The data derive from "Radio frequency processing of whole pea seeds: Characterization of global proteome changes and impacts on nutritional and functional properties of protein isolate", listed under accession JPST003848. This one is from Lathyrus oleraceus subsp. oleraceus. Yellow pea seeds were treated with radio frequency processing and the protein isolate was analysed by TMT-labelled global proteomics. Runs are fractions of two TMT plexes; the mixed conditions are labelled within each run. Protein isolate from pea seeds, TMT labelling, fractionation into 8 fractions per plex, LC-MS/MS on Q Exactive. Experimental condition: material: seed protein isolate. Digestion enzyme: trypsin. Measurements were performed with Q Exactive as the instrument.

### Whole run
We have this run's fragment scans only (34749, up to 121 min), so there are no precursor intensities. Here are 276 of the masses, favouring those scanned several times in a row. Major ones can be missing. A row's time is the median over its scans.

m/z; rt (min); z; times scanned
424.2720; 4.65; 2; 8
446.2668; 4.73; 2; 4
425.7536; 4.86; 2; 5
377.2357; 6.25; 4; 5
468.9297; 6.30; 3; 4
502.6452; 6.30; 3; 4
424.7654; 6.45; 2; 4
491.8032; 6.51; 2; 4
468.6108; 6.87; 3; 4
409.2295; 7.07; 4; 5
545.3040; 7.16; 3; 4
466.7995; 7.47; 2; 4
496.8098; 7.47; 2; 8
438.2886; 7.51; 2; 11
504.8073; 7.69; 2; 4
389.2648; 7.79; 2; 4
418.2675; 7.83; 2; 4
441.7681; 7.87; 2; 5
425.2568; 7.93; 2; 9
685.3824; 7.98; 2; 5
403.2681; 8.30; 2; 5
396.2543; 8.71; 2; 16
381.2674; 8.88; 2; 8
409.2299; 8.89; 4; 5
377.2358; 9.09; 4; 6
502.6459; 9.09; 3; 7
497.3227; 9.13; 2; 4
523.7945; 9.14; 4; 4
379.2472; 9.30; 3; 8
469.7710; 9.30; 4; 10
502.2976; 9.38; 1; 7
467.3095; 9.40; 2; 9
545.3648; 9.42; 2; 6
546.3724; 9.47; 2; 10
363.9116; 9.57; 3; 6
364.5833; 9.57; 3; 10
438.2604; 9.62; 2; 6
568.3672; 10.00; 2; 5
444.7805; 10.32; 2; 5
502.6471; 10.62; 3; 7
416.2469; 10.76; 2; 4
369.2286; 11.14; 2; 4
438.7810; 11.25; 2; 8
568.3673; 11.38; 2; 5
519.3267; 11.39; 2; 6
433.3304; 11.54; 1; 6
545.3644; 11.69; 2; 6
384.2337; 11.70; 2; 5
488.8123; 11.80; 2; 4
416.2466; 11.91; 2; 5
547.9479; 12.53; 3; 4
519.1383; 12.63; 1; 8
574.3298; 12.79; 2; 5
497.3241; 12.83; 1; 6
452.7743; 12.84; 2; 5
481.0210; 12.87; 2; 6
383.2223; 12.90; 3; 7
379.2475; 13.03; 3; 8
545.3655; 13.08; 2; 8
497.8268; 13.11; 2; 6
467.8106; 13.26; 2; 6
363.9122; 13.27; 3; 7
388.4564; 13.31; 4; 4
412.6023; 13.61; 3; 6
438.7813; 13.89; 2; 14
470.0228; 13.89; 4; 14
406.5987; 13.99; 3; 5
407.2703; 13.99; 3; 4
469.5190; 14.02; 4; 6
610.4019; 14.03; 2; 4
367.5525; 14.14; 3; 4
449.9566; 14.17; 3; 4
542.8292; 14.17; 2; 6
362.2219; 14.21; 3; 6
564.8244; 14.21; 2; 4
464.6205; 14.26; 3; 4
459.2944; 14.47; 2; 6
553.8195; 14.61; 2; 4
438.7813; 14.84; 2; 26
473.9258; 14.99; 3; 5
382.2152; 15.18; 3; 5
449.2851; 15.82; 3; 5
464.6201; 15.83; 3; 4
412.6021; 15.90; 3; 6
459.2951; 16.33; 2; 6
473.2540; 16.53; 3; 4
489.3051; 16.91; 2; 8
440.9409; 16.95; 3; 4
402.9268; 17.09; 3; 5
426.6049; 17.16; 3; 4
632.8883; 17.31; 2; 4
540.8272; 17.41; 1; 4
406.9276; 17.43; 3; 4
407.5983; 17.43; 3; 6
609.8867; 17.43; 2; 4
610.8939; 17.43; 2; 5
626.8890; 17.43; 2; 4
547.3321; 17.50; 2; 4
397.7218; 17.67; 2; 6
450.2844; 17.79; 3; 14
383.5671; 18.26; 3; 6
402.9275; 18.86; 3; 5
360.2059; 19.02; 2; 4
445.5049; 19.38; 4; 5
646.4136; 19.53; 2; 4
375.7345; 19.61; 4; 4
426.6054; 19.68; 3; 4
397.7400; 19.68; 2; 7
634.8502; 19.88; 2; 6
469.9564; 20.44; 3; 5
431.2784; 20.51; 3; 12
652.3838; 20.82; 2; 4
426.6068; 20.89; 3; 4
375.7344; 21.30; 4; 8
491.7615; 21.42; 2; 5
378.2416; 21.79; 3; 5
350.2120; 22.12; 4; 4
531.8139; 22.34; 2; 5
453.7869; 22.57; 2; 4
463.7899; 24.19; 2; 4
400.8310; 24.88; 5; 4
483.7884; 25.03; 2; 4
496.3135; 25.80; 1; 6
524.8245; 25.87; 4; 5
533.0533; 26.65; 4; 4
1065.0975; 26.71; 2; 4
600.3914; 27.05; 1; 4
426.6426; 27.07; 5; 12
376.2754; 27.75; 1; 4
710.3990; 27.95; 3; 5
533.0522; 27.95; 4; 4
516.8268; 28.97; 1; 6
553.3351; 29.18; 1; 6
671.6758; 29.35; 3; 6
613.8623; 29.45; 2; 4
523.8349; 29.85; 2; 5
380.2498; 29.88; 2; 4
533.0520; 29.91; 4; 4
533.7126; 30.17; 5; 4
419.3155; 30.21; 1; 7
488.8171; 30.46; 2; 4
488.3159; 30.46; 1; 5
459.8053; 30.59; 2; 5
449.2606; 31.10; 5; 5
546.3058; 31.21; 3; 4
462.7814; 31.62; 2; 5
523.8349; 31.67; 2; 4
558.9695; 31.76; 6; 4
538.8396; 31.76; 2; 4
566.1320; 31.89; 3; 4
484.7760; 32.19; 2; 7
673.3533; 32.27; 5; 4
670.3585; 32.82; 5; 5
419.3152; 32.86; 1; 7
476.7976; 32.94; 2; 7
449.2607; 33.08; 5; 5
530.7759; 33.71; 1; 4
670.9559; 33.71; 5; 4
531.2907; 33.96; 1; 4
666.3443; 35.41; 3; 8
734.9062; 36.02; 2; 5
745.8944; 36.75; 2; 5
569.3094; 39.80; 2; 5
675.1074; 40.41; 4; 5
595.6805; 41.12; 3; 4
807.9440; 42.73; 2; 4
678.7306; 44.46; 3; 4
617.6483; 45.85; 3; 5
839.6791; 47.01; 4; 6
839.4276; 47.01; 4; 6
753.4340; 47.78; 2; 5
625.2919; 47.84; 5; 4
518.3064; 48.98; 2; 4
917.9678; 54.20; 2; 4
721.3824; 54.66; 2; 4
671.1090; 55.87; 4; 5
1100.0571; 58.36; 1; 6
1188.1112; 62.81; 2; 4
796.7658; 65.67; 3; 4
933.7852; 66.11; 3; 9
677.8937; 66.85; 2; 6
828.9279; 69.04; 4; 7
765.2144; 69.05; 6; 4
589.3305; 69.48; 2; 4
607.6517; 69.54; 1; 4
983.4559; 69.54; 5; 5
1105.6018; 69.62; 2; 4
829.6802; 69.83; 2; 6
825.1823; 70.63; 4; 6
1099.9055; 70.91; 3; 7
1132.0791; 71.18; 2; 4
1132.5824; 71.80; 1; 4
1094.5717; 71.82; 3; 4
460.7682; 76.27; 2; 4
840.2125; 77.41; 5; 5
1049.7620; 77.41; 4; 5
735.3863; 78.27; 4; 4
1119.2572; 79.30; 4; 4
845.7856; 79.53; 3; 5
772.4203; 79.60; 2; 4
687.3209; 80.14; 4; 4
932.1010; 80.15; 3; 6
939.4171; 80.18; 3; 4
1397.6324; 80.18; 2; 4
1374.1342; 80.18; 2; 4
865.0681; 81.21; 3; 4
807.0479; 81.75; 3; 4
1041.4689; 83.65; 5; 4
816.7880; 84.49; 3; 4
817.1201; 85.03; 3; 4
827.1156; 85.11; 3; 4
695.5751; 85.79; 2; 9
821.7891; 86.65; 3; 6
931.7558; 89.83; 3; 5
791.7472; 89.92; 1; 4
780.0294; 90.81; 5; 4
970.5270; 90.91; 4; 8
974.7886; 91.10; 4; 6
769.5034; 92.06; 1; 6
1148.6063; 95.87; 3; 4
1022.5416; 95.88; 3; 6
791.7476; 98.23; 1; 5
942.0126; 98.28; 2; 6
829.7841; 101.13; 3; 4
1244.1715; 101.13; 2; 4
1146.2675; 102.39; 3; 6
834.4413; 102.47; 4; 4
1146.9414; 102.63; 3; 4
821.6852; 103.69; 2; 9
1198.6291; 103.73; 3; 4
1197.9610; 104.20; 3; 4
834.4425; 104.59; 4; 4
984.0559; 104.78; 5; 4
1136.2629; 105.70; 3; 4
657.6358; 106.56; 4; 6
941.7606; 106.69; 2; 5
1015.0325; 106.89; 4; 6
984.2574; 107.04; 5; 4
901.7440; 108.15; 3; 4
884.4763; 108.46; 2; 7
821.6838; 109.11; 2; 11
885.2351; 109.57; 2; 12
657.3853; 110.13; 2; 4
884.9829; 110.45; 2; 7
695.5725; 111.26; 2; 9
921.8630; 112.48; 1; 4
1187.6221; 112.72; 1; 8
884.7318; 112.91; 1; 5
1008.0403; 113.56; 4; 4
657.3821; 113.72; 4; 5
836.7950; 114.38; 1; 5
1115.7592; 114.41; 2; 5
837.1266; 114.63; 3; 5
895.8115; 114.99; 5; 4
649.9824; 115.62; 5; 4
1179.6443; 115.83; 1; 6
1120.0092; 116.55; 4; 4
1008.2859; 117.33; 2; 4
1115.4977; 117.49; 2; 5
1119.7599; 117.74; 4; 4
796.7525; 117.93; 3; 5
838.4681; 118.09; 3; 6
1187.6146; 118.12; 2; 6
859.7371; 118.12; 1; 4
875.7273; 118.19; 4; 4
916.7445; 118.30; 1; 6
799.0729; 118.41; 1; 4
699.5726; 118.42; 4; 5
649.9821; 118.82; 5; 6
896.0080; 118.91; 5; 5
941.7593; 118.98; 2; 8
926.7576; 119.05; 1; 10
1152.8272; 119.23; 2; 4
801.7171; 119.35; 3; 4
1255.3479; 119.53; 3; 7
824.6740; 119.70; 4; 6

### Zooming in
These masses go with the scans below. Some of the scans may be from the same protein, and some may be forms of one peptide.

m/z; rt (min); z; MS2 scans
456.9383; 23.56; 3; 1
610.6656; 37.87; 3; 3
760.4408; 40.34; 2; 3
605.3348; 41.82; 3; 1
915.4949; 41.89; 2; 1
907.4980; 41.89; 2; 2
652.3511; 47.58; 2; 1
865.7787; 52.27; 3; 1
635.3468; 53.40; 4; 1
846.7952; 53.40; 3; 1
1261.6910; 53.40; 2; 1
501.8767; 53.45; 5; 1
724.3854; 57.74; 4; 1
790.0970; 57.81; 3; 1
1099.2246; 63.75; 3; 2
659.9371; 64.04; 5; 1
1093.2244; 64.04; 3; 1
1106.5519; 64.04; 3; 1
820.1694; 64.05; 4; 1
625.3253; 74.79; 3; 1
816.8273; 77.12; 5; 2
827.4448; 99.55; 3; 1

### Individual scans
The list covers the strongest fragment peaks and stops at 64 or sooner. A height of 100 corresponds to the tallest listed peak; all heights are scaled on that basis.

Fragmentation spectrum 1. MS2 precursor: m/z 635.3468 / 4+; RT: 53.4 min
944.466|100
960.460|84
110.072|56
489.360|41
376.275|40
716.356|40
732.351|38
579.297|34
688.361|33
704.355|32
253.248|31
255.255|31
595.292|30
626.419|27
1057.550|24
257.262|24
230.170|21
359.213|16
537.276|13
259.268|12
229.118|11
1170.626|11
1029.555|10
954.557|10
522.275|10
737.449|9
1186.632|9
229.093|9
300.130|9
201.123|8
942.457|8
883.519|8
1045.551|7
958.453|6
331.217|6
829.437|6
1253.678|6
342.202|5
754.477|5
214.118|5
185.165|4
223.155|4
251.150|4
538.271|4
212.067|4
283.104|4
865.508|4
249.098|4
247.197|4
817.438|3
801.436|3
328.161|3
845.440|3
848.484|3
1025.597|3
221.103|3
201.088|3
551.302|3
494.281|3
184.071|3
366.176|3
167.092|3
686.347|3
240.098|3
Ions assigned: {"110.072": "imm. H", "201.088": "internal AE", "201.123": "internal ID-CO", "214.118": "internal VN", "223.155": "internal HL-CO", "229.093": "internal NN", "229.118": "internal ID", "230.170": "tag ion", "251.150": "internal HL", "300.130": "internal NNA", "328.161": "internal VNN", "331.217": "a1+", "342.202": "internal IDI", "359.213": "b1+", "376.275": "y1+", "489.360": "y2+", "494.281": "a2+", "522.275": "b2+", "537.276": "b7++", "551.302": "a3+", "579.297": "b3+", "626.419": "y3+", "704.355": "a4+", "732.351": "b4+", "737.449": "y4-NH3+", "754.477": "y4+", "817.438": "a5+", "845.440": "b5+", "865.508": "y5-H2O+", "883.519": "y5+", "942.457": "b6-H2O+", "954.557": "y6+", "960.460": "b6+", "1025.597": "y7+", "1186.632": "b8+", "1253.678": "y9+"}
Interpretation: [TMT6plex]-EYGH[Oxidation]IDILVNNAAEQHLK[TMT6plex]
Est. probability: 0.65
Next best: none of these (0.35)

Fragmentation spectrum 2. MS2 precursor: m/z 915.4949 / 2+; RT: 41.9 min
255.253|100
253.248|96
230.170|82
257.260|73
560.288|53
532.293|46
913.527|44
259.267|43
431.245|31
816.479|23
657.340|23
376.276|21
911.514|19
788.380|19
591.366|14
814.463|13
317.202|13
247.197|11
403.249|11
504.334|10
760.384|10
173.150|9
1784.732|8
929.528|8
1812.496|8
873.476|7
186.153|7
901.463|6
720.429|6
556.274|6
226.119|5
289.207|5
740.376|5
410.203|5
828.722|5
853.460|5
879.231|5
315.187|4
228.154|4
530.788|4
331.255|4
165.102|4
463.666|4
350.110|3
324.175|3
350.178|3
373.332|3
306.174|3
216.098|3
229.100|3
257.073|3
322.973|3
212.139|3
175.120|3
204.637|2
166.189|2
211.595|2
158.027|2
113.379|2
Ions assigned: {"230.170": "tag ion", "289.207": "a1+", "317.202": "b1+", "376.276": "y1+", "403.249": "a2+", "410.203": "internal PPQS", "431.245": "b2+", "504.334": "y2+", "532.293": "a3+", "560.288": "b3+", "591.366": "y3+", "657.340": "b4+", "740.376": "b5-CH4SO+", "816.479": "y5+", "853.460": "b6-CH4SO+", "913.527": "y6+"}
Interpretation: [TMT6plex]-SNEPM[Oxidation]LPPQSQK[TMT6plex]
Est. probability: 0.50
Next best: [TMT6plex]-SNEPMLP[Oxidation]PQSQK[TMT6plex] (0.45)

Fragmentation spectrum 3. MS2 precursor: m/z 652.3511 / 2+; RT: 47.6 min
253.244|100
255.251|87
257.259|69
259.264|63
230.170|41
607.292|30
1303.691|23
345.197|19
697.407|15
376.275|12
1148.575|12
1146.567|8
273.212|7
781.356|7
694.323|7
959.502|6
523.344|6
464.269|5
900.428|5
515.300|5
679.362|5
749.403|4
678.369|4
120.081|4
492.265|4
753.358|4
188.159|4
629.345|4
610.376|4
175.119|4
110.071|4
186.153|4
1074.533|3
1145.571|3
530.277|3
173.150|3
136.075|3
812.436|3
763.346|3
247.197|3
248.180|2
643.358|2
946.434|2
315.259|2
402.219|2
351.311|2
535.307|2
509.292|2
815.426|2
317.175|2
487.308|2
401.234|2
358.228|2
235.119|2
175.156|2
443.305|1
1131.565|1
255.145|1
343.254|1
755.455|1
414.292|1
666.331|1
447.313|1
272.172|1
Ions assigned: {"120.081": "imm. F", "230.170": "tag ion", "345.197": "b1+", "376.275": "y1+", "464.269": "a2+", "492.265": "b2+", "523.344": "y2+", "607.292": "b3+", "610.376": "y3+", "666.331": "a4+", "694.323": "b4+", "697.407": "y4+", "753.358": "a5+", "763.346": "b5-H2O+", "781.356": "b5+", "812.436": "y5+", "959.502": "y6+", "1303.691": "precursor+"}
Interpretation: [TMT6plex]-DFDSSFK[TMT6plex]
Est. probability: 0.99
Next best: none in contention

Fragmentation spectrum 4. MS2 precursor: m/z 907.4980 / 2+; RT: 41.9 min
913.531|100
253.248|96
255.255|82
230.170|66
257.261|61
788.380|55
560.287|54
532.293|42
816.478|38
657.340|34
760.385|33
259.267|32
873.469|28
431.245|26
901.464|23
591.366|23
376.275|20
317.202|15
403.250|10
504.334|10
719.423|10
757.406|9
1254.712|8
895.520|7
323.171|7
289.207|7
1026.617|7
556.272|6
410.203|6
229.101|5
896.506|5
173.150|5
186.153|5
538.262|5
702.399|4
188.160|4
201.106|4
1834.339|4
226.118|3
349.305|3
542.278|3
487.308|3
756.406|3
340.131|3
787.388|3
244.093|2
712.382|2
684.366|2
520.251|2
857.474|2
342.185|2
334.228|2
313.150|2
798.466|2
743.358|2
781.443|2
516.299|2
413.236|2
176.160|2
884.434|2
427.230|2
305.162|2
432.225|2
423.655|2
Ions assigned: {"201.106": "internal PM-CO", "226.118": "internal PQ", "229.101": "internal PM", "230.170": "tag ion", "244.093": "internal NE", "289.207": "a1+", "313.150": "internal PQS", "317.202": "b1+", "323.171": "internal PPQ", "342.185": "internal PML", "376.275": "y1+", "403.250": "a2+", "410.203": "internal PPQS", "413.236": "b2-H2O+", "431.245": "b2+", "487.308": "y2-NH3+", "504.334": "y2+", "532.293": "a3+", "538.262": "internal PPQSQ", "542.278": "b3-H2O+", "560.287": "b3+", "591.366": "y3+", "657.340": "b4+", "702.399": "y4-NH3+", "719.423": "y4+", "760.385": "a5+", "788.380": "b5+", "798.466": "y5-H2O+", "816.478": "y5+", "873.469": "a6+", "884.434": "b6-NH3+", "895.520": "y6-H2O+", "896.506": "y6-NH3+", "901.464": "b6+", "913.531": "y6+", "1026.617": "y7+", "1254.712": "y9+"}
Interpretation: [TMT6plex]-SNEPMLPPQSQK[TMT6plex]
Est. probability: 0.99
Next best: none in contention

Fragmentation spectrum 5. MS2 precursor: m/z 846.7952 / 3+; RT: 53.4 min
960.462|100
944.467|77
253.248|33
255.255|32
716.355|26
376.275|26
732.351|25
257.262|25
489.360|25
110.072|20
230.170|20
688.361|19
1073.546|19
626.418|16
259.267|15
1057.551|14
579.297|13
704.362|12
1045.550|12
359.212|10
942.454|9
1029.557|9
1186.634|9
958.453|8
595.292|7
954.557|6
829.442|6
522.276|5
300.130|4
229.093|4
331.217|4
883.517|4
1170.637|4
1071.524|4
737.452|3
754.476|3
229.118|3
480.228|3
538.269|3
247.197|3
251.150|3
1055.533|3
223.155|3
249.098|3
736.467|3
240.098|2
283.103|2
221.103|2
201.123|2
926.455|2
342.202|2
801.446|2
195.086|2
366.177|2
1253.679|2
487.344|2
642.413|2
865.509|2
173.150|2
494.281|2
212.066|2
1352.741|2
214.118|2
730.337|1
Ions assigned: no assignments
Interpretation: no confident match

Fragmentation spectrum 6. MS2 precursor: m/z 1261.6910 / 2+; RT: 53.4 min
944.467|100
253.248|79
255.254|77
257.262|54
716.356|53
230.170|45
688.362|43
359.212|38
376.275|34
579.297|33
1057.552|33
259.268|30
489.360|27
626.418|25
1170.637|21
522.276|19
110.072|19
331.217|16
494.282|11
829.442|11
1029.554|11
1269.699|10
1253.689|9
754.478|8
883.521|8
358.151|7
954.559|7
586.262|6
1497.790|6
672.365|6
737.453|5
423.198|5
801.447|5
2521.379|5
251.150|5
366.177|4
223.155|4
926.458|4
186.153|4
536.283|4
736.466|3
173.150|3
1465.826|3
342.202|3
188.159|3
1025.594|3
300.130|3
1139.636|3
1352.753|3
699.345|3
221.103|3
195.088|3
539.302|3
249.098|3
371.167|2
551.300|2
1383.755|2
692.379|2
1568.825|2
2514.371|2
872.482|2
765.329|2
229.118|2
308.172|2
Ions assigned: {"110.072": "imm. H", "195.088": "internal GH", "223.155": "internal HI-CO", "229.118": "internal ID", "230.170": "tag ion", "251.150": "internal HI", "300.130": "internal NNA", "308.172": "internal GHI", "331.217": "a1+", "342.202": "internal IDI", "358.151": "internal YGH", "359.212": "b1+", "366.177": "internal HID", "371.167": "internal NNAA", "376.275": "y1+", "423.198": "internal GHID", "489.360": "y2+", "494.282": "a2+", "522.276": "b2+", "551.300": "a3+", "579.297": "b3+", "626.418": "y3+", "688.362": "a4+", "692.379": "b10++", "716.356": "b4+", "736.466": "y4-H2O+", "737.453": "y4-NH3+", "754.478": "y4+", "801.447": "a5+", "829.442": "b5+", "883.521": "y5+", "926.458": "b6-H2O+", "944.467": "b6+", "954.559": "y6+", "1025.594": "y7+", "1029.554": "a7+", "1057.552": "b7+", "1139.636": "y8+", "1170.637": "b8+", "1253.689": "y9+", "1269.699": "b9+", "1352.753": "y10+", "1383.755": "b10+", "1465.826": "y11+", "1497.790": "b11+", "1568.825": "b12+"}
Interpretation: [TMT6plex]-EYGHIDILVNNAAEQHLK[TMT6plex]
Est. probability: 0.99
Next best: none in contention

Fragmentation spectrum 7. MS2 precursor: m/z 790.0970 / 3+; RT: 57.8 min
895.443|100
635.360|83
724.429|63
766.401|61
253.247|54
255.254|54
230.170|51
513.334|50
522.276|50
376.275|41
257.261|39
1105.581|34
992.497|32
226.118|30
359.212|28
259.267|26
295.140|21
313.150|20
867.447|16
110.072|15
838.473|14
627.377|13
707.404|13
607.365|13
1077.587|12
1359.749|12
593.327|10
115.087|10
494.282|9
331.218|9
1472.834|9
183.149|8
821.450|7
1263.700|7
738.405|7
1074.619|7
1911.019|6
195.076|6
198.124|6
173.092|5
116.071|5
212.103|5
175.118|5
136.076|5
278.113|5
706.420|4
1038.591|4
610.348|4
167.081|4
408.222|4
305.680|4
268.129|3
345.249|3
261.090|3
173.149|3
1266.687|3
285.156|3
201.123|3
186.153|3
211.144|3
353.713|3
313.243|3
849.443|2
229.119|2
Ions assigned: {"110.072": "imm. H", "136.076": "imm. Y", "183.149": "internal PL-CO", "198.124": "internal PQ-CO", "201.123": "internal SI", "211.144": "internal PL", "212.103": "internal NP", "226.118": "internal PQ", "230.170": "tag ion", "261.090": "internal ME", "295.140": "internal PQS-H2O", "305.680": "y3-NH3++", "313.150": "internal PQS", "331.218": "a1+", "359.212": "b1+", "376.275": "y1+", "494.282": "a2+", "513.334": "y2+", "522.276": "b2+", "607.365": "a3+", "610.348": "y3-NH3+", "627.377": "y3+", "635.360": "b3+", "706.420": "y4-H2O+", "707.404": "y4-NH3+", "724.429": "y4+", "738.405": "a4+", "766.401": "b4+", "821.450": "y5-NH3+", "838.473": "y5+", "867.447": "a5+", "895.443": "b5+", "992.497": "b6+", "1038.591": "y7+", "1077.587": "a7+", "1105.581": "b7+", "1263.700": "y9+", "1359.749": "y10-NH3+"}
Interpretation: [TMT6plex]-EYLMEPLPQSINPNHK[TMT6plex]
Est. probability: 0.99
Next best: none in contention

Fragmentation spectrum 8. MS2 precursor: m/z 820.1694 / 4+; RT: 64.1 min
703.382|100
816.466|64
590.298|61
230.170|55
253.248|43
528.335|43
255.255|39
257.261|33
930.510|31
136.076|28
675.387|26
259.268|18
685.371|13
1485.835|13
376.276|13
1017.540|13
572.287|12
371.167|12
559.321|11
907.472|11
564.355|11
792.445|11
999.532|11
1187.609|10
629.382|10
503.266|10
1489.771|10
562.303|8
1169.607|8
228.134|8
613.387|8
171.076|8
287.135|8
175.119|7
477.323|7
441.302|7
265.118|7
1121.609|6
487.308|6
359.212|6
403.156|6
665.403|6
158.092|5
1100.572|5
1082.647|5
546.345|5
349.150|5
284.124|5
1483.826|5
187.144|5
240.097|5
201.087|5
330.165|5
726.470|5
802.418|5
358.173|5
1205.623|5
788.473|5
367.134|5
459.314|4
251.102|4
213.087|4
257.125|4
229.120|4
Ions assigned: no assignments
Interpretation: no confident match

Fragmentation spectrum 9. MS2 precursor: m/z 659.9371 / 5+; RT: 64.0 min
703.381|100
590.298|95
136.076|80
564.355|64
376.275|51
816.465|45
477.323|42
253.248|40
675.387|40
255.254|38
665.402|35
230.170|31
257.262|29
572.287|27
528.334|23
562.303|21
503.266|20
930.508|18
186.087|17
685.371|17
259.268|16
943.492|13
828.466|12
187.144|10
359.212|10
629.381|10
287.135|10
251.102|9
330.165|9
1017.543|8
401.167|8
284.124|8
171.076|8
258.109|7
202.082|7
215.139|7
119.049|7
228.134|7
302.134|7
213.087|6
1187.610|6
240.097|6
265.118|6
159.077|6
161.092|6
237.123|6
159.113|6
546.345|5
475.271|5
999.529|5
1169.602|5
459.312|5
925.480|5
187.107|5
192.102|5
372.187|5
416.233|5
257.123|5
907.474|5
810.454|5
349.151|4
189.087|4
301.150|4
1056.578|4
Ions assigned: {"136.076": "imm. Y", "159.077": "internal TG", "159.113": "internal SV-CO", "161.092": "internal ST-CO", "171.076": "internal ST-H2O", "186.087": "internal NA", "187.107": "internal SV", "187.144": "internal TL-CO", "189.087": "internal ST", "202.082": "internal NS", "215.139": "internal TL", "228.134": "internal IN", "230.170": "tag ion", "237.123": "internal YT-CO", "257.123": "internal GQA", "265.118": "internal YT", "284.124": "internal AET-H2O", "287.135": "internal TGQ", "301.150": "internal SVN", "302.134": "internal AET", "330.165": "internal TLD", "349.151": "internal NAY", "359.212": "b1+", "372.187": "internal SVNA", "376.275": "y1+", "416.233": "b2+", "459.312": "y2-H2O+", "475.271": "a3+", "477.323": "y2+", "503.266": "b3+", "546.345": "y3-H2O+", "562.303": "a4+", "564.355": "y3+", "572.287": "b4-H2O+", "590.298": "b4+", "665.402": "y4+", "675.387": "a5+", "685.371": "b5-H2O+", "703.381": "b5+", "810.454": "y5-H2O+", "816.465": "b6+", "828.466": "y5+", "925.480": "y6-H2O+", "930.508": "b7+", "943.492": "y6+", "999.529": "b8-H2O+", "1017.543": "b8+", "1056.578": "y7+", "1187.610": "b10-H2O+"}
Interpretation: [TMT6plex]-EGSSIINSTSVNAYTGQAETLDYTSTK[TMT6plex]
Est. probability: 0.99
Next best: none in contention

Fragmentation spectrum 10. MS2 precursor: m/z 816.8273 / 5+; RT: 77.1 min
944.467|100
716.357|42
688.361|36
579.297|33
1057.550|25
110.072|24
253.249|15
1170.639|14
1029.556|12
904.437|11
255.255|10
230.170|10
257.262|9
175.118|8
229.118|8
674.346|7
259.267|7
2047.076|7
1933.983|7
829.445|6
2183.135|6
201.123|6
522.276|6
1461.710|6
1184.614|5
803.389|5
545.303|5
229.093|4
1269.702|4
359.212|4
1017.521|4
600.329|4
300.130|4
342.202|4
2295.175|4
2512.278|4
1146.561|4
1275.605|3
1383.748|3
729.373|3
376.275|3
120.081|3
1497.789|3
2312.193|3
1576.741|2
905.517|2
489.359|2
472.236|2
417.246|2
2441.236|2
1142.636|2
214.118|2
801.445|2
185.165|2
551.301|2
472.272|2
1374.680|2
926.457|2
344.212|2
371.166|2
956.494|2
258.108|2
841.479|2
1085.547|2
Compared with scan 6, this peptide measures about 1557.73 Da heavier. Shared peaks include scan 6's b4+, b5+, b6+, b7+, b8+, b9+, b10+ and b11+. Shifted by that mass: that scan's y1+ to 1933.983 (y14+ here), y2+ to 2047.076 (y15+ here), y4+ to 2312.193 (y17+ here), y5+ to 2441.236 (y18+ here), y6+ to 2512.278 (y19+ here).
Ions assigned: {"110.072": "imm. H", "175.118": "y1+", "201.123": "internal ID-CO", "214.118": "internal VN", "229.093": "internal NN", "229.118": "internal ID", "230.170": "tag ion", "258.108": "internal EQ", "300.130": "internal NNA", "342.202": "internal IDI", "359.212": "b1+", "371.166": "internal NNAA", "417.246": "y3+", "522.276": "b2+", "545.303": "y4+", "551.301": "a3+", "579.297": "b3+", "674.346": "y5+", "688.361": "a4+", "716.357": "b4+", "801.445": "a5+", "803.389": "y6+", "829.445": "b5+", "904.437": "y7+", "926.457": "b6-H2O+", "944.467": "b6+", "1017.521": "y8+", "1029.556": "a7+", "1057.550": "b7+", "1142.636": "a8+", "1146.561": "y9+", "1170.639": "b8+", "1269.702": "b9+", "1275.605": "y10+", "1374.680": "y11+", "1383.748": "b10+", "1461.710": "y12+", "1497.789": "b11+", "1576.741": "y13+", "1933.983": "y14+", "2047.076": "y15+", "2295.175": "y17-NH3+", "2312.193": "y17+", "2441.236": "y18+", "2512.278": "y19+"}
Interpretation: [TMT6plex]-EYGHIDILVNNAAEQHLK[TMT6plex]DSVEEITEEQLER
Est. probability: 0.99
Next best: none in contention

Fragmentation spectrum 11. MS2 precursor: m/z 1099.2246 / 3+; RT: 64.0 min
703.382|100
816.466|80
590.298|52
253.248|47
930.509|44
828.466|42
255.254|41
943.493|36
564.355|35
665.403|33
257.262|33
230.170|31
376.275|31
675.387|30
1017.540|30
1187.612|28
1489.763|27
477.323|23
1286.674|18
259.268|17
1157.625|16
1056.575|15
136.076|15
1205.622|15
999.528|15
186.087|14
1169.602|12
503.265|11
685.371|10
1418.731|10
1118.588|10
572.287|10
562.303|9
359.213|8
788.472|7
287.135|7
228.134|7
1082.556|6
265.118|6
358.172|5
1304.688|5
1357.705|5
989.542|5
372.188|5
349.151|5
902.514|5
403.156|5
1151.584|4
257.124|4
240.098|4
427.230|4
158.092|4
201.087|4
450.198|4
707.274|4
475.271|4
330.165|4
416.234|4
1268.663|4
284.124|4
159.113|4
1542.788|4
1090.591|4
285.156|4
The same neutral mass as scan 9, in a different charge state and at about the same time. Recurring here: scan 9's b8+, y1+, y2+, y3+, y4+, y5+, y6+ and y7+.
Ions assigned: {"136.076": "imm. Y", "158.092": "internal NA-CO", "186.087": "internal NA", "201.087": "internal AE", "228.134": "internal IN", "230.170": "tag ion", "257.124": "internal GQA", "265.118": "internal YT", "285.156": "internal VNA", "287.135": "internal TGQ", "330.165": "internal TLD", "349.151": "internal NAY", "358.172": "internal TGQA", "359.213": "b1+", "372.188": "internal SVNA", "376.275": "y1+", "416.234": "b2+", "450.198": "internal NAYT", "475.271": "a3+", "477.323": "y2+", "503.265": "b3+", "562.303": "a4+", "564.355": "y3+", "572.287": "b4-H2O+", "590.298": "b4+", "665.403": "y4+", "675.387": "a5+", "685.371": "b5-H2O+", "703.382": "b5+", "788.472": "a6+", "816.466": "b6+", "828.466": "y5+", "902.514": "a7+", "930.509": "b7+", "943.493": "y6+", "989.542": "a8+", "999.528": "b8-H2O+", "1017.540": "b8+", "1056.575": "y7+", "1090.591": "a9+", "1118.588": "b9+", "1157.625": "y8+", "1187.612": "b10-H2O+", "1205.622": "b10+", "1268.663": "y9-H2O+", "1286.674": "y9+", "1304.688": "b11+", "1357.705": "y10+", "1418.731": "b12+", "1489.763": "b13+", "1542.788": "y12+"}
Interpretation: [TMT6plex]-EGSSIINSTSVNAYTGQAETLDYTSTK[TMT6plex]
Est. probability: 0.99
Next best: none in contention

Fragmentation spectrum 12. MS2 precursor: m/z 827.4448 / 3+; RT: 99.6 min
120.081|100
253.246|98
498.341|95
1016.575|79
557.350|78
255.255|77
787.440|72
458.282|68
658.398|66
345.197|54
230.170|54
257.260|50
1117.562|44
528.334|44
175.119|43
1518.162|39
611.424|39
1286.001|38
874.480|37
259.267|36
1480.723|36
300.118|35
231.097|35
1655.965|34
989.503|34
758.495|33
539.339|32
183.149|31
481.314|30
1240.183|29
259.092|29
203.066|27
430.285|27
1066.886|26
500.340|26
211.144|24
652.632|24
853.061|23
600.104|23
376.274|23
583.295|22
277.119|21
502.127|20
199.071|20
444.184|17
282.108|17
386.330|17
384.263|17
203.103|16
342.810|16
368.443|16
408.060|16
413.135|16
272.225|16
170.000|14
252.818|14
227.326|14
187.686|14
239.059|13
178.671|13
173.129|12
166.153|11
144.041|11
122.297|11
Ions assigned: {"120.081": "imm. F", "175.119": "y1+", "183.149": "internal IP-CO", "203.066": "internal SD", "203.103": "internal TE-CO", "211.144": "internal IP", "230.170": "tag ion", "231.097": "internal TE", "259.092": "internal EE", "277.119": "internal EF", "345.197": "b1+", "384.263": "y3-NH3+", "430.285": "a2+", "458.282": "b2+", "481.314": "y4-NH3+", "498.341": "y4+", "539.339": "b3-H2O+", "557.350": "b3+", "611.424": "y5+", "658.398": "b4+", "758.495": "y6+", "787.440": "b5+", "874.480": "b6+", "989.503": "b7+", "1016.575": "y8+", "1117.562": "b8+"}
Interpretation: [TMT6plex]-DIVTESDQFSIEEFIPLLR
Est. probability: 0.99
Next best: none in contention

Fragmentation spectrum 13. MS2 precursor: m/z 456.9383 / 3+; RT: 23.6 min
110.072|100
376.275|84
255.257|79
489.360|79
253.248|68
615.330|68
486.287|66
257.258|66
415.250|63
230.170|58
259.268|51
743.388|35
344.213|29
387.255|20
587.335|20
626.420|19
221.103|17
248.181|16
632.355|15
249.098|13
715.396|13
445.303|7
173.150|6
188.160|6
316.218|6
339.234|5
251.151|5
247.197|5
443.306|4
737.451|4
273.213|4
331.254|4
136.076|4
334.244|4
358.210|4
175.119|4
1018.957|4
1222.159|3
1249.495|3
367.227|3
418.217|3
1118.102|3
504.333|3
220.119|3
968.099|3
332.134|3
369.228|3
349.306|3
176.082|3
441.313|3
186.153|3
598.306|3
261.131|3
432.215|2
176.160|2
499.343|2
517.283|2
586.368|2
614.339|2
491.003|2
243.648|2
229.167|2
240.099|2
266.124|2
Relative to scan 6, this peptide measures about 1153.57 Da lighter. Recurring here: that scan's y1+, y2+ and y3+. Moved by the same mass: that scan's b11+ to 344.213 (b1+ here), b12+ to 415.250 (b2+ here).
Ions assigned: {"110.072": "imm. H", "230.170": "tag ion", "251.151": "internal HL", "266.124": "internal QH", "316.218": "a1+", "344.213": "b1+", "369.228": "y4-NH3++", "376.275": "y1+", "387.255": "a2+", "415.250": "b2+", "432.215": "b6-NH3++", "486.287": "b3+", "489.360": "y2+", "587.335": "a4+", "598.306": "b4-NH3+", "615.330": "b4+", "626.420": "y3+", "715.396": "a5+", "737.451": "y4-NH3+", "743.388": "b5+"}
Interpretation: [TMT6plex]-NAAEQHLK[TMT6plex]
Est. probability: 0.99
Next best: none in contention

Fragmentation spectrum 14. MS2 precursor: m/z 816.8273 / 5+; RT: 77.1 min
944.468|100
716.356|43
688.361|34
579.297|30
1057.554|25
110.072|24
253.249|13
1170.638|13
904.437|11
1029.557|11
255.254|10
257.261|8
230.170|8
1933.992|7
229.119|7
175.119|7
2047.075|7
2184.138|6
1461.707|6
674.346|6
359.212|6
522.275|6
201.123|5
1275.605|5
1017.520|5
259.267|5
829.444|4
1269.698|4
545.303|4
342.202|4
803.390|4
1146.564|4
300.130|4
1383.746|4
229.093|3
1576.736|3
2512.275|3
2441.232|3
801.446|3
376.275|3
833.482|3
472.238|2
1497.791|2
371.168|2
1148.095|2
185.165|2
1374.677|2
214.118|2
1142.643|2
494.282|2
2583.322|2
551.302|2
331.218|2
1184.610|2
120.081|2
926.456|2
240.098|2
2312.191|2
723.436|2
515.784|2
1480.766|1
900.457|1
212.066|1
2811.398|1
Same precursor as scan 10 and at about the same time. Shared peaks include scan 10's y11+, y12+, y13+, y14+, y15+, y17+, y18+ and y19+.
Ions assigned: {"110.072": "imm. H", "175.119": "y1+", "201.123": "internal ID-CO", "214.118": "internal VN", "229.093": "internal NN", "229.119": "internal ID", "230.170": "tag ion", "300.130": "internal NNA", "331.218": "a1+", "342.202": "internal IDI", "359.212": "b1+", "371.168": "internal NNAA", "494.282": "a2+", "522.275": "b2+", "545.303": "y4+", "551.302": "a3+", "579.297": "b3+", "674.346": "y5+", "688.361": "a4+", "716.356": "b4+", "723.436": "internal HLK[TMT6plex]D", "801.446": "a5+", "803.390": "y6+", "829.444": "b5+", "904.437": "y7+", "926.456": "b6-H2O+", "944.468": "b6+", "1017.520": "y8+", "1029.557": "a7+", "1057.554": "b7+", "1142.643": "a8+", "1146.564": "y9+", "1148.095": "y17-NH3++", "1170.638": "b8+", "1269.698": "b9+", "1275.605": "y10+", "1374.677": "y11+", "1383.746": "b10+", "1461.707": "y12+", "1480.766": "b11-NH3+", "1497.791": "b11+", "1576.736": "y13+", "1933.992": "y14+", "2047.075": "y15+", "2184.138": "y16+", "2312.191": "y17+", "2441.232": "y18+", "2512.275": "y19+", "2583.322": "y20+", "2811.398": "y22+"}
Interpretation: [TMT6plex]-EYGHIDILVNNAAEQHLK[TMT6plex]DSVEEITEEQLER
Est. probability: 0.99
Next best: none in contention

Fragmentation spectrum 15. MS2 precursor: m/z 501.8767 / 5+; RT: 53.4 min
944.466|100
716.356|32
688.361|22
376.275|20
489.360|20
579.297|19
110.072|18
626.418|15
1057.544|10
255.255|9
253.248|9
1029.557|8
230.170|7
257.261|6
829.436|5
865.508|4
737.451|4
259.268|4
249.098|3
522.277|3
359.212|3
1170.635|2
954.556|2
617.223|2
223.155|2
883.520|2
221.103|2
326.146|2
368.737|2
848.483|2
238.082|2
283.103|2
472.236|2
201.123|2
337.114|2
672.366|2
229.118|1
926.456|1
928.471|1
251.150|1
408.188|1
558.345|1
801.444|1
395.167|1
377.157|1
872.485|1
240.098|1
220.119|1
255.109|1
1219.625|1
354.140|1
Ions assigned: {"110.072": "imm. H", "201.123": "internal ID-CO", "223.155": "internal HI-CO", "229.118": "internal ID", "230.170": "tag ion", "240.098": "internal N[Ammonia-loss]AA", "251.150": "internal HI", "283.103": "internal NN[Ammonia-loss]A", "354.140": "internal NN[Ammonia-loss]AA", "359.212": "b1+", "376.275": "y1+", "377.157": "internal EQH-H2O", "395.167": "internal EQH", "489.360": "y2+", "522.277": "b2+", "579.297": "b3+", "626.418": "y3+", "688.361": "a4+", "716.356": "b4+", "737.451": "y4-NH3+", "801.444": "a5+", "829.436": "b5+", "865.508": "y5-H2O+", "883.520": "y5+", "926.456": "b6-H2O+", "944.466": "b6+", "954.556": "y6+", "1029.557": "a7+", "1057.544": "b7+", "1170.635": "b8+", "1219.625": "y9-NH3+"}
Interpretation: [TMT6plex]-EYGHIDILVNN[Ammonia-loss]AAEQHLK[TMT6plex]
Est. probability: 0.35
Next best: [TMT6plex]-EYGHIDILVN[Ammonia-loss]NAAEQHLK[TMT6plex] (0.35); none of these (0.30)

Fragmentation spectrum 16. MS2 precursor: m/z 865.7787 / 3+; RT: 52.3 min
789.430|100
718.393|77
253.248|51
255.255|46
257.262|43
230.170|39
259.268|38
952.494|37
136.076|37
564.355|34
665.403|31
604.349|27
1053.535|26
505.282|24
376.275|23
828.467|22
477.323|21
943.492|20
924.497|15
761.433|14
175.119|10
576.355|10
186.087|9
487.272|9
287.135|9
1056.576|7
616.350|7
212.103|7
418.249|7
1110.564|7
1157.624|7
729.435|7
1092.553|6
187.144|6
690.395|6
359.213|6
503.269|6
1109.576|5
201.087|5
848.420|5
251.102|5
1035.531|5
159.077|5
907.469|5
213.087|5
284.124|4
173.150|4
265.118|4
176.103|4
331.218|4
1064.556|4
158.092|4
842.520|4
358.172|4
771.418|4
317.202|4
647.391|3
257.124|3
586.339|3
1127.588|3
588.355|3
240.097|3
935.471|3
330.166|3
Compared with scan 9, this peptide measures about 700.33 Da lighter. Recurring here: that scan's y1+, y2+, y3+, y4+, y5+, y6+ and y7+. Shifted by that mass: that scan's b8+ to 317.202 (b1+ here).
Ions assigned: {"136.076": "imm. Y", "158.092": "internal NA-CO", "159.077": "internal TG", "186.087": "internal NA", "201.087": "internal AE", "230.170": "tag ion", "257.124": "internal GQA", "265.118": "internal YT", "287.135": "internal TGQ", "317.202": "b1+", "330.166": "internal TLD", "358.172": "internal TGQA", "376.275": "y1+", "418.249": "b2+", "477.323": "y2+", "487.272": "b3-H2O+", "505.282": "b3+", "564.355": "y3+", "576.355": "a4+", "586.339": "b4-H2O+", "604.349": "b4+", "647.391": "y4-H2O+", "665.403": "y4+", "690.395": "a5+", "718.393": "b5+", "761.433": "a6+", "771.418": "b6-H2O+", "789.430": "b6+", "828.467": "y5+", "924.497": "a7+", "935.471": "b7-NH3+", "943.492": "y6+", "952.494": "b7+", "1035.531": "b8-H2O+", "1053.535": "b8+", "1056.576": "y7+", "1092.553": "b9-H2O+", "1110.564": "b9+", "1157.624": "y8+"}
Interpretation: [TMT6plex]-STSVNAYTGQAETLDYTSTK[TMT6plex]
Est. probability: 0.99
Next best: none in contention

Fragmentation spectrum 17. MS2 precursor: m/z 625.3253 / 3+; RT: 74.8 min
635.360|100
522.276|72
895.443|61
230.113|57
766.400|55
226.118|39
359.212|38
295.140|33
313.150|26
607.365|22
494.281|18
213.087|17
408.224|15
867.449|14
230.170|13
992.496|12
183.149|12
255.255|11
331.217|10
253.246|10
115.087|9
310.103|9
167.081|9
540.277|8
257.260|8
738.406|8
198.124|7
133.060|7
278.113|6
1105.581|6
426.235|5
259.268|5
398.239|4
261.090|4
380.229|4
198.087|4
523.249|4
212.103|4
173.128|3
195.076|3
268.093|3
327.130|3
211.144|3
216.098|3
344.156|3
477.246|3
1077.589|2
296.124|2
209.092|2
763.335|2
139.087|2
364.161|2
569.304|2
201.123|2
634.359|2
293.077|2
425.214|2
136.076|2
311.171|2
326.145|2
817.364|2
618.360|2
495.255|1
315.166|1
Against scan 7, the neutral mass is about 494.32 Da lighter. The peaks in common include that scan's b1+, b2+, b3+, b4+, b5+, b6+ and b7+. Moved by the same mass: scan 7's y3+ to 133.060 (y1+ here), y4+ to 230.113 (y2+ here), y5+ to 344.156 (y3+ here).
Ions assigned: {"133.060": "y1+", "136.076": "imm. Y", "173.128": "internal SI-CO", "183.149": "internal PL-CO", "198.087": "internal QS-H2O", "198.124": "internal PQ-CO", "201.123": "internal SI", "211.144": "internal PL", "212.103": "y2-H2O+", "213.087": "y2-NH3+", "216.098": "internal QS", "226.118": "internal PQ", "230.113": "y2+", "230.170": "tag ion", "261.090": "internal ME", "295.140": "internal PQS-H2O", "313.150": "internal PQS", "315.166": "internal SIN", "326.145": "y3-H2O+", "327.130": "y3-NH3+", "331.217": "a1+", "344.156": "y3+", "359.212": "b1+", "426.235": "internal LPQS", "494.281": "a2+", "522.276": "b2+", "540.277": "internal PQSIN", "607.365": "a3+", "635.360": "b3+", "738.406": "a4+", "766.400": "b4+", "867.449": "a5+", "895.443": "b5+", "992.496": "b6+", "1077.589": "a7+", "1105.581": "b7+"}
Interpretation: [TMT6plex]-EYLMEPLPQSINPN
Est. probability: 0.99
Next best: none in contention

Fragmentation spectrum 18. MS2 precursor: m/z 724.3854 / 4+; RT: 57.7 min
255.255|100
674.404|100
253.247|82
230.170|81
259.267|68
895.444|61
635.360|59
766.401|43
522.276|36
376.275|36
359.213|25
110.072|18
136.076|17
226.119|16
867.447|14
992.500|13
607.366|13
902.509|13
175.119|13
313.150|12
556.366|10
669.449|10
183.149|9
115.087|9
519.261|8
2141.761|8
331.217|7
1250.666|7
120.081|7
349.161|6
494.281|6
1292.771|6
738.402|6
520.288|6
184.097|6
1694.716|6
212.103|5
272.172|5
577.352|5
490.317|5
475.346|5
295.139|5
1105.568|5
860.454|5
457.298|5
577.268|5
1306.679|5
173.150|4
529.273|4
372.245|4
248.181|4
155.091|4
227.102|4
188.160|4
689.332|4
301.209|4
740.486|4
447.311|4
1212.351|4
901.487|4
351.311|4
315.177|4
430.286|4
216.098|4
Relative to scan 7, this peptide measures about 526.24 Da heavier. Recurring here: scan 7's b1+, b2+, b3+, b4+, b5+, b6+, b7+ and y1+. Shifted by that mass: that scan's y4+ to 1250.666 (y8+ here).
Ions assigned: {"110.072": "imm. H", "136.076": "imm. Y", "212.103": "internal NP", "216.098": "internal QS", "226.119": "internal PQ", "227.102": "internal EP", "230.170": "tag ion", "295.139": "internal PQS-H2O", "313.150": "internal PQS", "331.217": "a1+", "349.161": "internal PNH", "359.213": "b1+", "376.275": "y1+", "490.317": "y2+", "494.281": "a2+", "520.288": "y6++", "522.276": "b2+", "577.268": "internal PNHK[Succinyl]", "577.352": "y3+", "607.366": "a3+", "635.360": "b3+", "674.404": "y4+", "738.402": "a4+", "766.401": "b4+", "867.447": "a5+", "895.444": "b5+", "902.509": "y5+", "992.500": "b6+", "1105.568": "b7+", "1250.666": "y8+"}
Interpretation: [TMT6plex]-EYLMEPLPQSINPNHK[Succinyl]PSNK[TMT6plex]
Est. probability: 0.90
Next best: none in contention

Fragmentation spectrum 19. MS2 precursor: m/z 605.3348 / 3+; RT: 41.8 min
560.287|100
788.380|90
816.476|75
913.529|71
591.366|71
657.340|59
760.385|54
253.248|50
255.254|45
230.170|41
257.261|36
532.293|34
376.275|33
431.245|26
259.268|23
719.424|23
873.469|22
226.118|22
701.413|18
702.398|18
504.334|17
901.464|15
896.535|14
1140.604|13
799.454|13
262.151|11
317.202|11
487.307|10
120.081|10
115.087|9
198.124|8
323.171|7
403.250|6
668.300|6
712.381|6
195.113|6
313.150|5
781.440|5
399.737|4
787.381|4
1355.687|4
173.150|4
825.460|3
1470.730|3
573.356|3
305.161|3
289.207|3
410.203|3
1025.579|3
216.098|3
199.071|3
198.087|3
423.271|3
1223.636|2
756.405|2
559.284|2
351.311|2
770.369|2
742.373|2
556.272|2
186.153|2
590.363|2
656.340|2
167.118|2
Same neutral mass as scan 4, at another charge and at about the same time. Shared peaks include that scan's b5+, b6+, y1+, y2+, y3+, y4+, y5+ and y6+.
Ions assigned: {"167.118": "internal PP-CO", "195.113": "internal PP", "198.087": "internal QS-H2O", "198.124": "internal PQ-CO", "216.098": "internal QS", "226.118": "internal PQ", "230.170": "tag ion", "289.207": "a1+", "313.150": "internal PQS", "317.202": "b1+", "323.171": "internal PPQ", "376.275": "y1+", "399.737": "y5-H2O++", "403.250": "a2+", "410.203": "internal PPQS", "431.245": "b2+", "487.307": "y2-NH3+", "504.334": "y2+", "532.293": "a3+", "560.287": "b3+", "573.356": "y3-H2O+", "591.366": "y3+", "657.340": "b4+", "701.413": "y4-H2O+", "702.398": "y4-NH3+", "719.424": "y4+", "760.385": "a5+", "770.369": "b5-H2O+", "788.380": "b5+", "799.454": "y5-NH3+", "816.476": "y5+", "873.469": "a6+", "901.464": "b6+", "913.529": "y6+", "1223.636": "b9+"}
Interpretation: [TMT6plex]-SNEPMLPPQSQK[TMT6plex]
Est. probability: 0.99
Next best: none in contention
Looks chimeric with: [TMT6plex]-K[TMT6plex]HGDEDTNNMFSGFDSR, 4+, precursor 604.54. Ions: y2+ 262.151, y6+ 668.300, b4+ 896.535, b5+ 1025.579, b6+ 1140.604, b8+ 1355.687

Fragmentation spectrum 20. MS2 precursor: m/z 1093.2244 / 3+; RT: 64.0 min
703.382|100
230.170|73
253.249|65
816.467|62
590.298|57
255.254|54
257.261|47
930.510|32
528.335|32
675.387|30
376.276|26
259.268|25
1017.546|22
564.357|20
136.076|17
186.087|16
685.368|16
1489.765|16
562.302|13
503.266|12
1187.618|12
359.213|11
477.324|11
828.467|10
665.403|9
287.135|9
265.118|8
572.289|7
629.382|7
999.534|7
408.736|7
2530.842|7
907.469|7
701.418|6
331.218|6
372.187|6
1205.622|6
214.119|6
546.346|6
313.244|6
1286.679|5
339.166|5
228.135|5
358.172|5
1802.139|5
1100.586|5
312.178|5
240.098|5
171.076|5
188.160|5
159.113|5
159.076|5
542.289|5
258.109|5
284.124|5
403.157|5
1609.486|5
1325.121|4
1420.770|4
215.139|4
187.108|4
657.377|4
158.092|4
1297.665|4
Ions assigned: no assignments
Interpretation: no confident match

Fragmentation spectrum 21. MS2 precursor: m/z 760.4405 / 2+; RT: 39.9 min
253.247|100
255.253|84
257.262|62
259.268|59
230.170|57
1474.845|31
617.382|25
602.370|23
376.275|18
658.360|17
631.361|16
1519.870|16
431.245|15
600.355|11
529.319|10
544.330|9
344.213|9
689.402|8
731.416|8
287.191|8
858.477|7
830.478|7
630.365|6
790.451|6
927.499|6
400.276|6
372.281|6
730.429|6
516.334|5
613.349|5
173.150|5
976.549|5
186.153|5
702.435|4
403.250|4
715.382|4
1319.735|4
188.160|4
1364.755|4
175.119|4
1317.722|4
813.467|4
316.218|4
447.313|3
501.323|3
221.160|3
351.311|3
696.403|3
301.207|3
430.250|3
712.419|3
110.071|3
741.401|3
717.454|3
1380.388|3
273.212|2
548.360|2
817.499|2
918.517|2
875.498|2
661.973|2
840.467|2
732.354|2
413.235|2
Ions assigned: {"230.170": "tag ion", "316.218": "a1+", "344.213": "b1+", "376.275": "y1+", "403.250": "a2+", "413.235": "b2-H2O+", "431.245": "b2+", "516.334": "a3+", "544.330": "b3+", "602.370": "y3+", "613.349": "b4-H2O+", "631.361": "b4+", "689.402": "y4+", "702.435": "a5+", "712.419": "b5-H2O+", "730.429": "b5+", "790.451": "y5+", "813.467": "b6-H2O+", "918.517": "b7+", "976.549": "y7+", "1519.870": "precursor+"}
Interpretation: [TMT6plex]-NSLSVTSPEK[TMT6plex]
Est. probability: 0.99
Next best: none in contention

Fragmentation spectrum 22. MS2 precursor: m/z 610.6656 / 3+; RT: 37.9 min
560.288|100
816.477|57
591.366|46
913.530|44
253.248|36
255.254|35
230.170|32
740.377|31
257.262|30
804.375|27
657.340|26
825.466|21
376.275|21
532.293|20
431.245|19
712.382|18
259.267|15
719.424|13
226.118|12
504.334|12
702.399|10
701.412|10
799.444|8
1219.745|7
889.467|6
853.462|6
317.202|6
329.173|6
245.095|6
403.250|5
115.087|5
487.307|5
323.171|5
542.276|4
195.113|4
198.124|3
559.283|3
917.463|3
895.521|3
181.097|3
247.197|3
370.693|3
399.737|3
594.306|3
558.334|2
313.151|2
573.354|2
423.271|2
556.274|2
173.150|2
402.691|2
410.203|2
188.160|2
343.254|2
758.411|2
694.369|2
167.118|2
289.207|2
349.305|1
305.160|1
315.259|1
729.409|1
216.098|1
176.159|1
Relative to scan 19, this peptide measures about 15.99 Da heavier. The peaks in common include that scan's b3+, b4+, y1+, y2+, y3+, y4+, y5+ and y6+. Shifted by that mass: that scan's b5+ to 804.375, b6+ to 917.463.
Ions assigned: {"167.118": "internal PP-CO", "195.113": "internal PP", "198.124": "internal PQ-CO", "216.098": "internal QS", "226.118": "internal PQ", "230.170": "tag ion", "245.095": "internal PM[Oxidation]", "289.207": "a1+", "313.151": "internal PQS", "317.202": "b1+", "323.171": "internal PPQ", "376.275": "y1+", "399.737": "y5-H2O++", "403.250": "a2+", "410.203": "internal PPQS", "431.245": "b2+", "487.307": "y2-NH3+", "504.334": "y2+", "532.293": "a3+", "542.276": "b3-H2O+", "560.288": "b3+", "573.354": "y3-H2O+", "591.366": "y3+", "657.340": "b4+", "701.412": "y4-H2O+", "702.399": "y4-NH3+", "719.424": "y4+", "740.377": "b5-CH4SO+", "799.444": "y5-NH3+", "804.375": "b5+", "816.477": "y5+", "853.462": "b6-CH4SO+", "889.467": "a6+", "895.521": "y6-H2O+", "913.530": "y6+", "917.463": "b6+"}
Interpretation: [TMT6plex]-SNEPM[Oxidation]LPPQSQK[TMT6plex]
Est. probability: 0.99
Next best: none in contention

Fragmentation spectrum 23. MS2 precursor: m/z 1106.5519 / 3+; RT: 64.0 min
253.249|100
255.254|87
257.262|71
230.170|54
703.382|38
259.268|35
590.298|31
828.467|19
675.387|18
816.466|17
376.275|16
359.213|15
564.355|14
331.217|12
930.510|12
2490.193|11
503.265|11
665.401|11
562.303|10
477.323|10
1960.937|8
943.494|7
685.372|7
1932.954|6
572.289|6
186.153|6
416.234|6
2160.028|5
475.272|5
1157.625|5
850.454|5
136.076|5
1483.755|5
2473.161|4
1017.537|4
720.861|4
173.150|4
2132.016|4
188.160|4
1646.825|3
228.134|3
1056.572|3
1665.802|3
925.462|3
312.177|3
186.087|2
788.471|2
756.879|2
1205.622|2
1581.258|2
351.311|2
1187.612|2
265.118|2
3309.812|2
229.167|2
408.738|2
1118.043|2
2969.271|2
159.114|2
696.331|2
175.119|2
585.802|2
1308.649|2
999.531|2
Relative to scan 11, this peptide measures about 21.98 Da heavier. Recurring here: that scan's y1+, y2+, y3+, y4+, y5+, y6+, y7+ and y8+. Shifted by that mass: scan 11's y9+ to 1308.649.
Ions assigned: {"136.076": "imm. Y", "230.170": "tag ion", "331.217": "a1+", "359.213": "b1+", "376.275": "y1+", "416.234": "b2+", "475.272": "a3+", "477.323": "y2+", "503.265": "b3+", "562.303": "a4+", "564.355": "y3+", "572.289": "b4-H2O+", "590.298": "b4+", "665.401": "y4+", "675.387": "a5+", "685.372": "b5-H2O+", "703.382": "b5+", "788.471": "a6+", "816.466": "b6+", "828.467": "y5+", "930.510": "b7+", "943.494": "y6+", "999.531": "b8-H2O+", "1017.537": "b8+", "1056.572": "y7+", "1157.625": "y8+", "1187.612": "b10-H2O+", "1205.622": "b10+", "1308.649": "y9+", "1665.802": "y13+", "2473.161": "b22-NH3+", "2490.193": "b22+"}
Interpretation: [TMT6plex]-EGSSIINSTSVNAYTGQAETLDYTSTK[TMT6plex] with a sodium ion in place of a proton (+21.982 Da); the site is not settled
Est. probability: 0.90
Next best: none in contention

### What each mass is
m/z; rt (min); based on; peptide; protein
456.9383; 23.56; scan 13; [TMT6plex]-NAAEQHLK[TMT6plex]; NADPH-dependent aldehyde reductase 1 (A0A9D4X4R2)
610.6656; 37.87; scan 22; [TMT6plex]-SNEPM[Oxidation]LPPQSQK[TMT6plex]; NADPH-dependent aldehyde reductase 1 (A0A9D4X4R2)
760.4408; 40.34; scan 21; [TMT6plex]-NSLSVTSPEK[TMT6plex]; BP80
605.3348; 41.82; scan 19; [TMT6plex]-SNEPMLPPQSQK[TMT6plex]; NADPH-dependent aldehyde reductase 1 (A0A9D4X4R2)
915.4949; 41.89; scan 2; [TMT6plex]-SNEPM[Oxidation]LPPQSQK[TMT6plex] (site uncertain); NADPH-dependent aldehyde reductase 1 (A0A9D4X4R2)
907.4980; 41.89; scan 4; [TMT6plex]-SNEPMLPPQSQK[TMT6plex]; NADPH-dependent aldehyde reductase 1 (A0A9D4X4R2)
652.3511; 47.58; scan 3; [TMT6plex]-DFDSSFK[TMT6plex]; BP80
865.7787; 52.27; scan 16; [TMT6plex]-STSVNAYTGQAETLDYTSTK[TMT6plex]; NADPH-dependent aldehyde reductase 1 (A0A9D4X4R2)
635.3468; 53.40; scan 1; [TMT6plex]-EYGH[Oxidation]IDILVNNAAEQHLK[TMT6plex] (uncertain); NADPH-dependent aldehyde reductase 1 (A0A9D4X4R2), if the peptide is right
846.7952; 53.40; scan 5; not assigned; -
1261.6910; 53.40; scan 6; [TMT6plex]-EYGHIDILVNNAAEQHLK[TMT6plex]; NADPH-dependent aldehyde reductase 1 (A0A9D4X4R2)
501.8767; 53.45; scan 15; [TMT6plex]-EYGHIDILVNN[Ammonia-loss]AAEQHLK[TMT6plex] (only a guess); NADPH-dependent aldehyde reductase 1 (A0A9D4X4R2), if the peptide is right
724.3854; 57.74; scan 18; [TMT6plex]-EYLMEPLPQSINPNHK[Succinyl]PSNK[TMT6plex]; NADPH-dependent aldehyde reductase 1 (A0A9D4X4R2)
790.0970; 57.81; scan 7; [TMT6plex]-EYLMEPLPQSINPNHK[TMT6plex]; NADPH-dependent aldehyde reductase 1 (A0A9D4X4R2)
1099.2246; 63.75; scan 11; [TMT6plex]-EGSSIINSTSVNAYTGQAETLDYTSTK[TMT6plex]; NADPH-dependent aldehyde reductase 1 (A0A9D4X4R2)
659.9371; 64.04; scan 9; [TMT6plex]-EGSSIINSTSVNAYTGQAETLDYTSTK[TMT6plex]; NADPH-dependent aldehyde reductase 1 (A0A9D4X4R2)
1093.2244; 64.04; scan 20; not assigned; -
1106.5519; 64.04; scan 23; [TMT6plex]-EGSSIINSTSVNAYTGQAETLDYTSTK[TMT6plex] with a sodium ion in place of a proton (+21.982 Da) (unlocalised); NADPH-dependent aldehyde reductase 1 (A0A9D4X4R2)
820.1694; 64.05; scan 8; not assigned; -
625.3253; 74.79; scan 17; [TMT6plex]-EYLMEPLPQSINPN; NADPH-dependent aldehyde reductase 1 (A0A9D4X4R2)
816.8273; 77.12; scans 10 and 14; [TMT6plex]-EYGHIDILVNNAAEQHLK[TMT6plex]DSVEEITEEQLER; NADPH-dependent aldehyde reductase 1 (A0A9D4X4R2)
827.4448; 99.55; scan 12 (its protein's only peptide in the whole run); [TMT6plex]-DIVTESDQFSIEEFIPLLR; Vacuolar protein 14 C-terminal Fig4-binding domain-containing protein (A0A9D4W2L1) (rests on one peptide)

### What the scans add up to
- Scans 2, 4, 6, 7, 9, 10, 11, 13, 14, 16, 17, 18, 19, 22 and 23: 9 peptides of NADPH-dependent aldehyde reductase 1 (KIW84_040221, A0A9D4X4R2). These scans cover residues 3-14, 20-39, 123-153 and 175-201 of its 293 residues. Scans 1 and 15 may belong here too.
- Scans 3 and 21: 2 peptides of Vacuolar-sorting receptor 1 (BP80, P93484). These scans cover residues 29-38 and 75-81 of its 623 residues.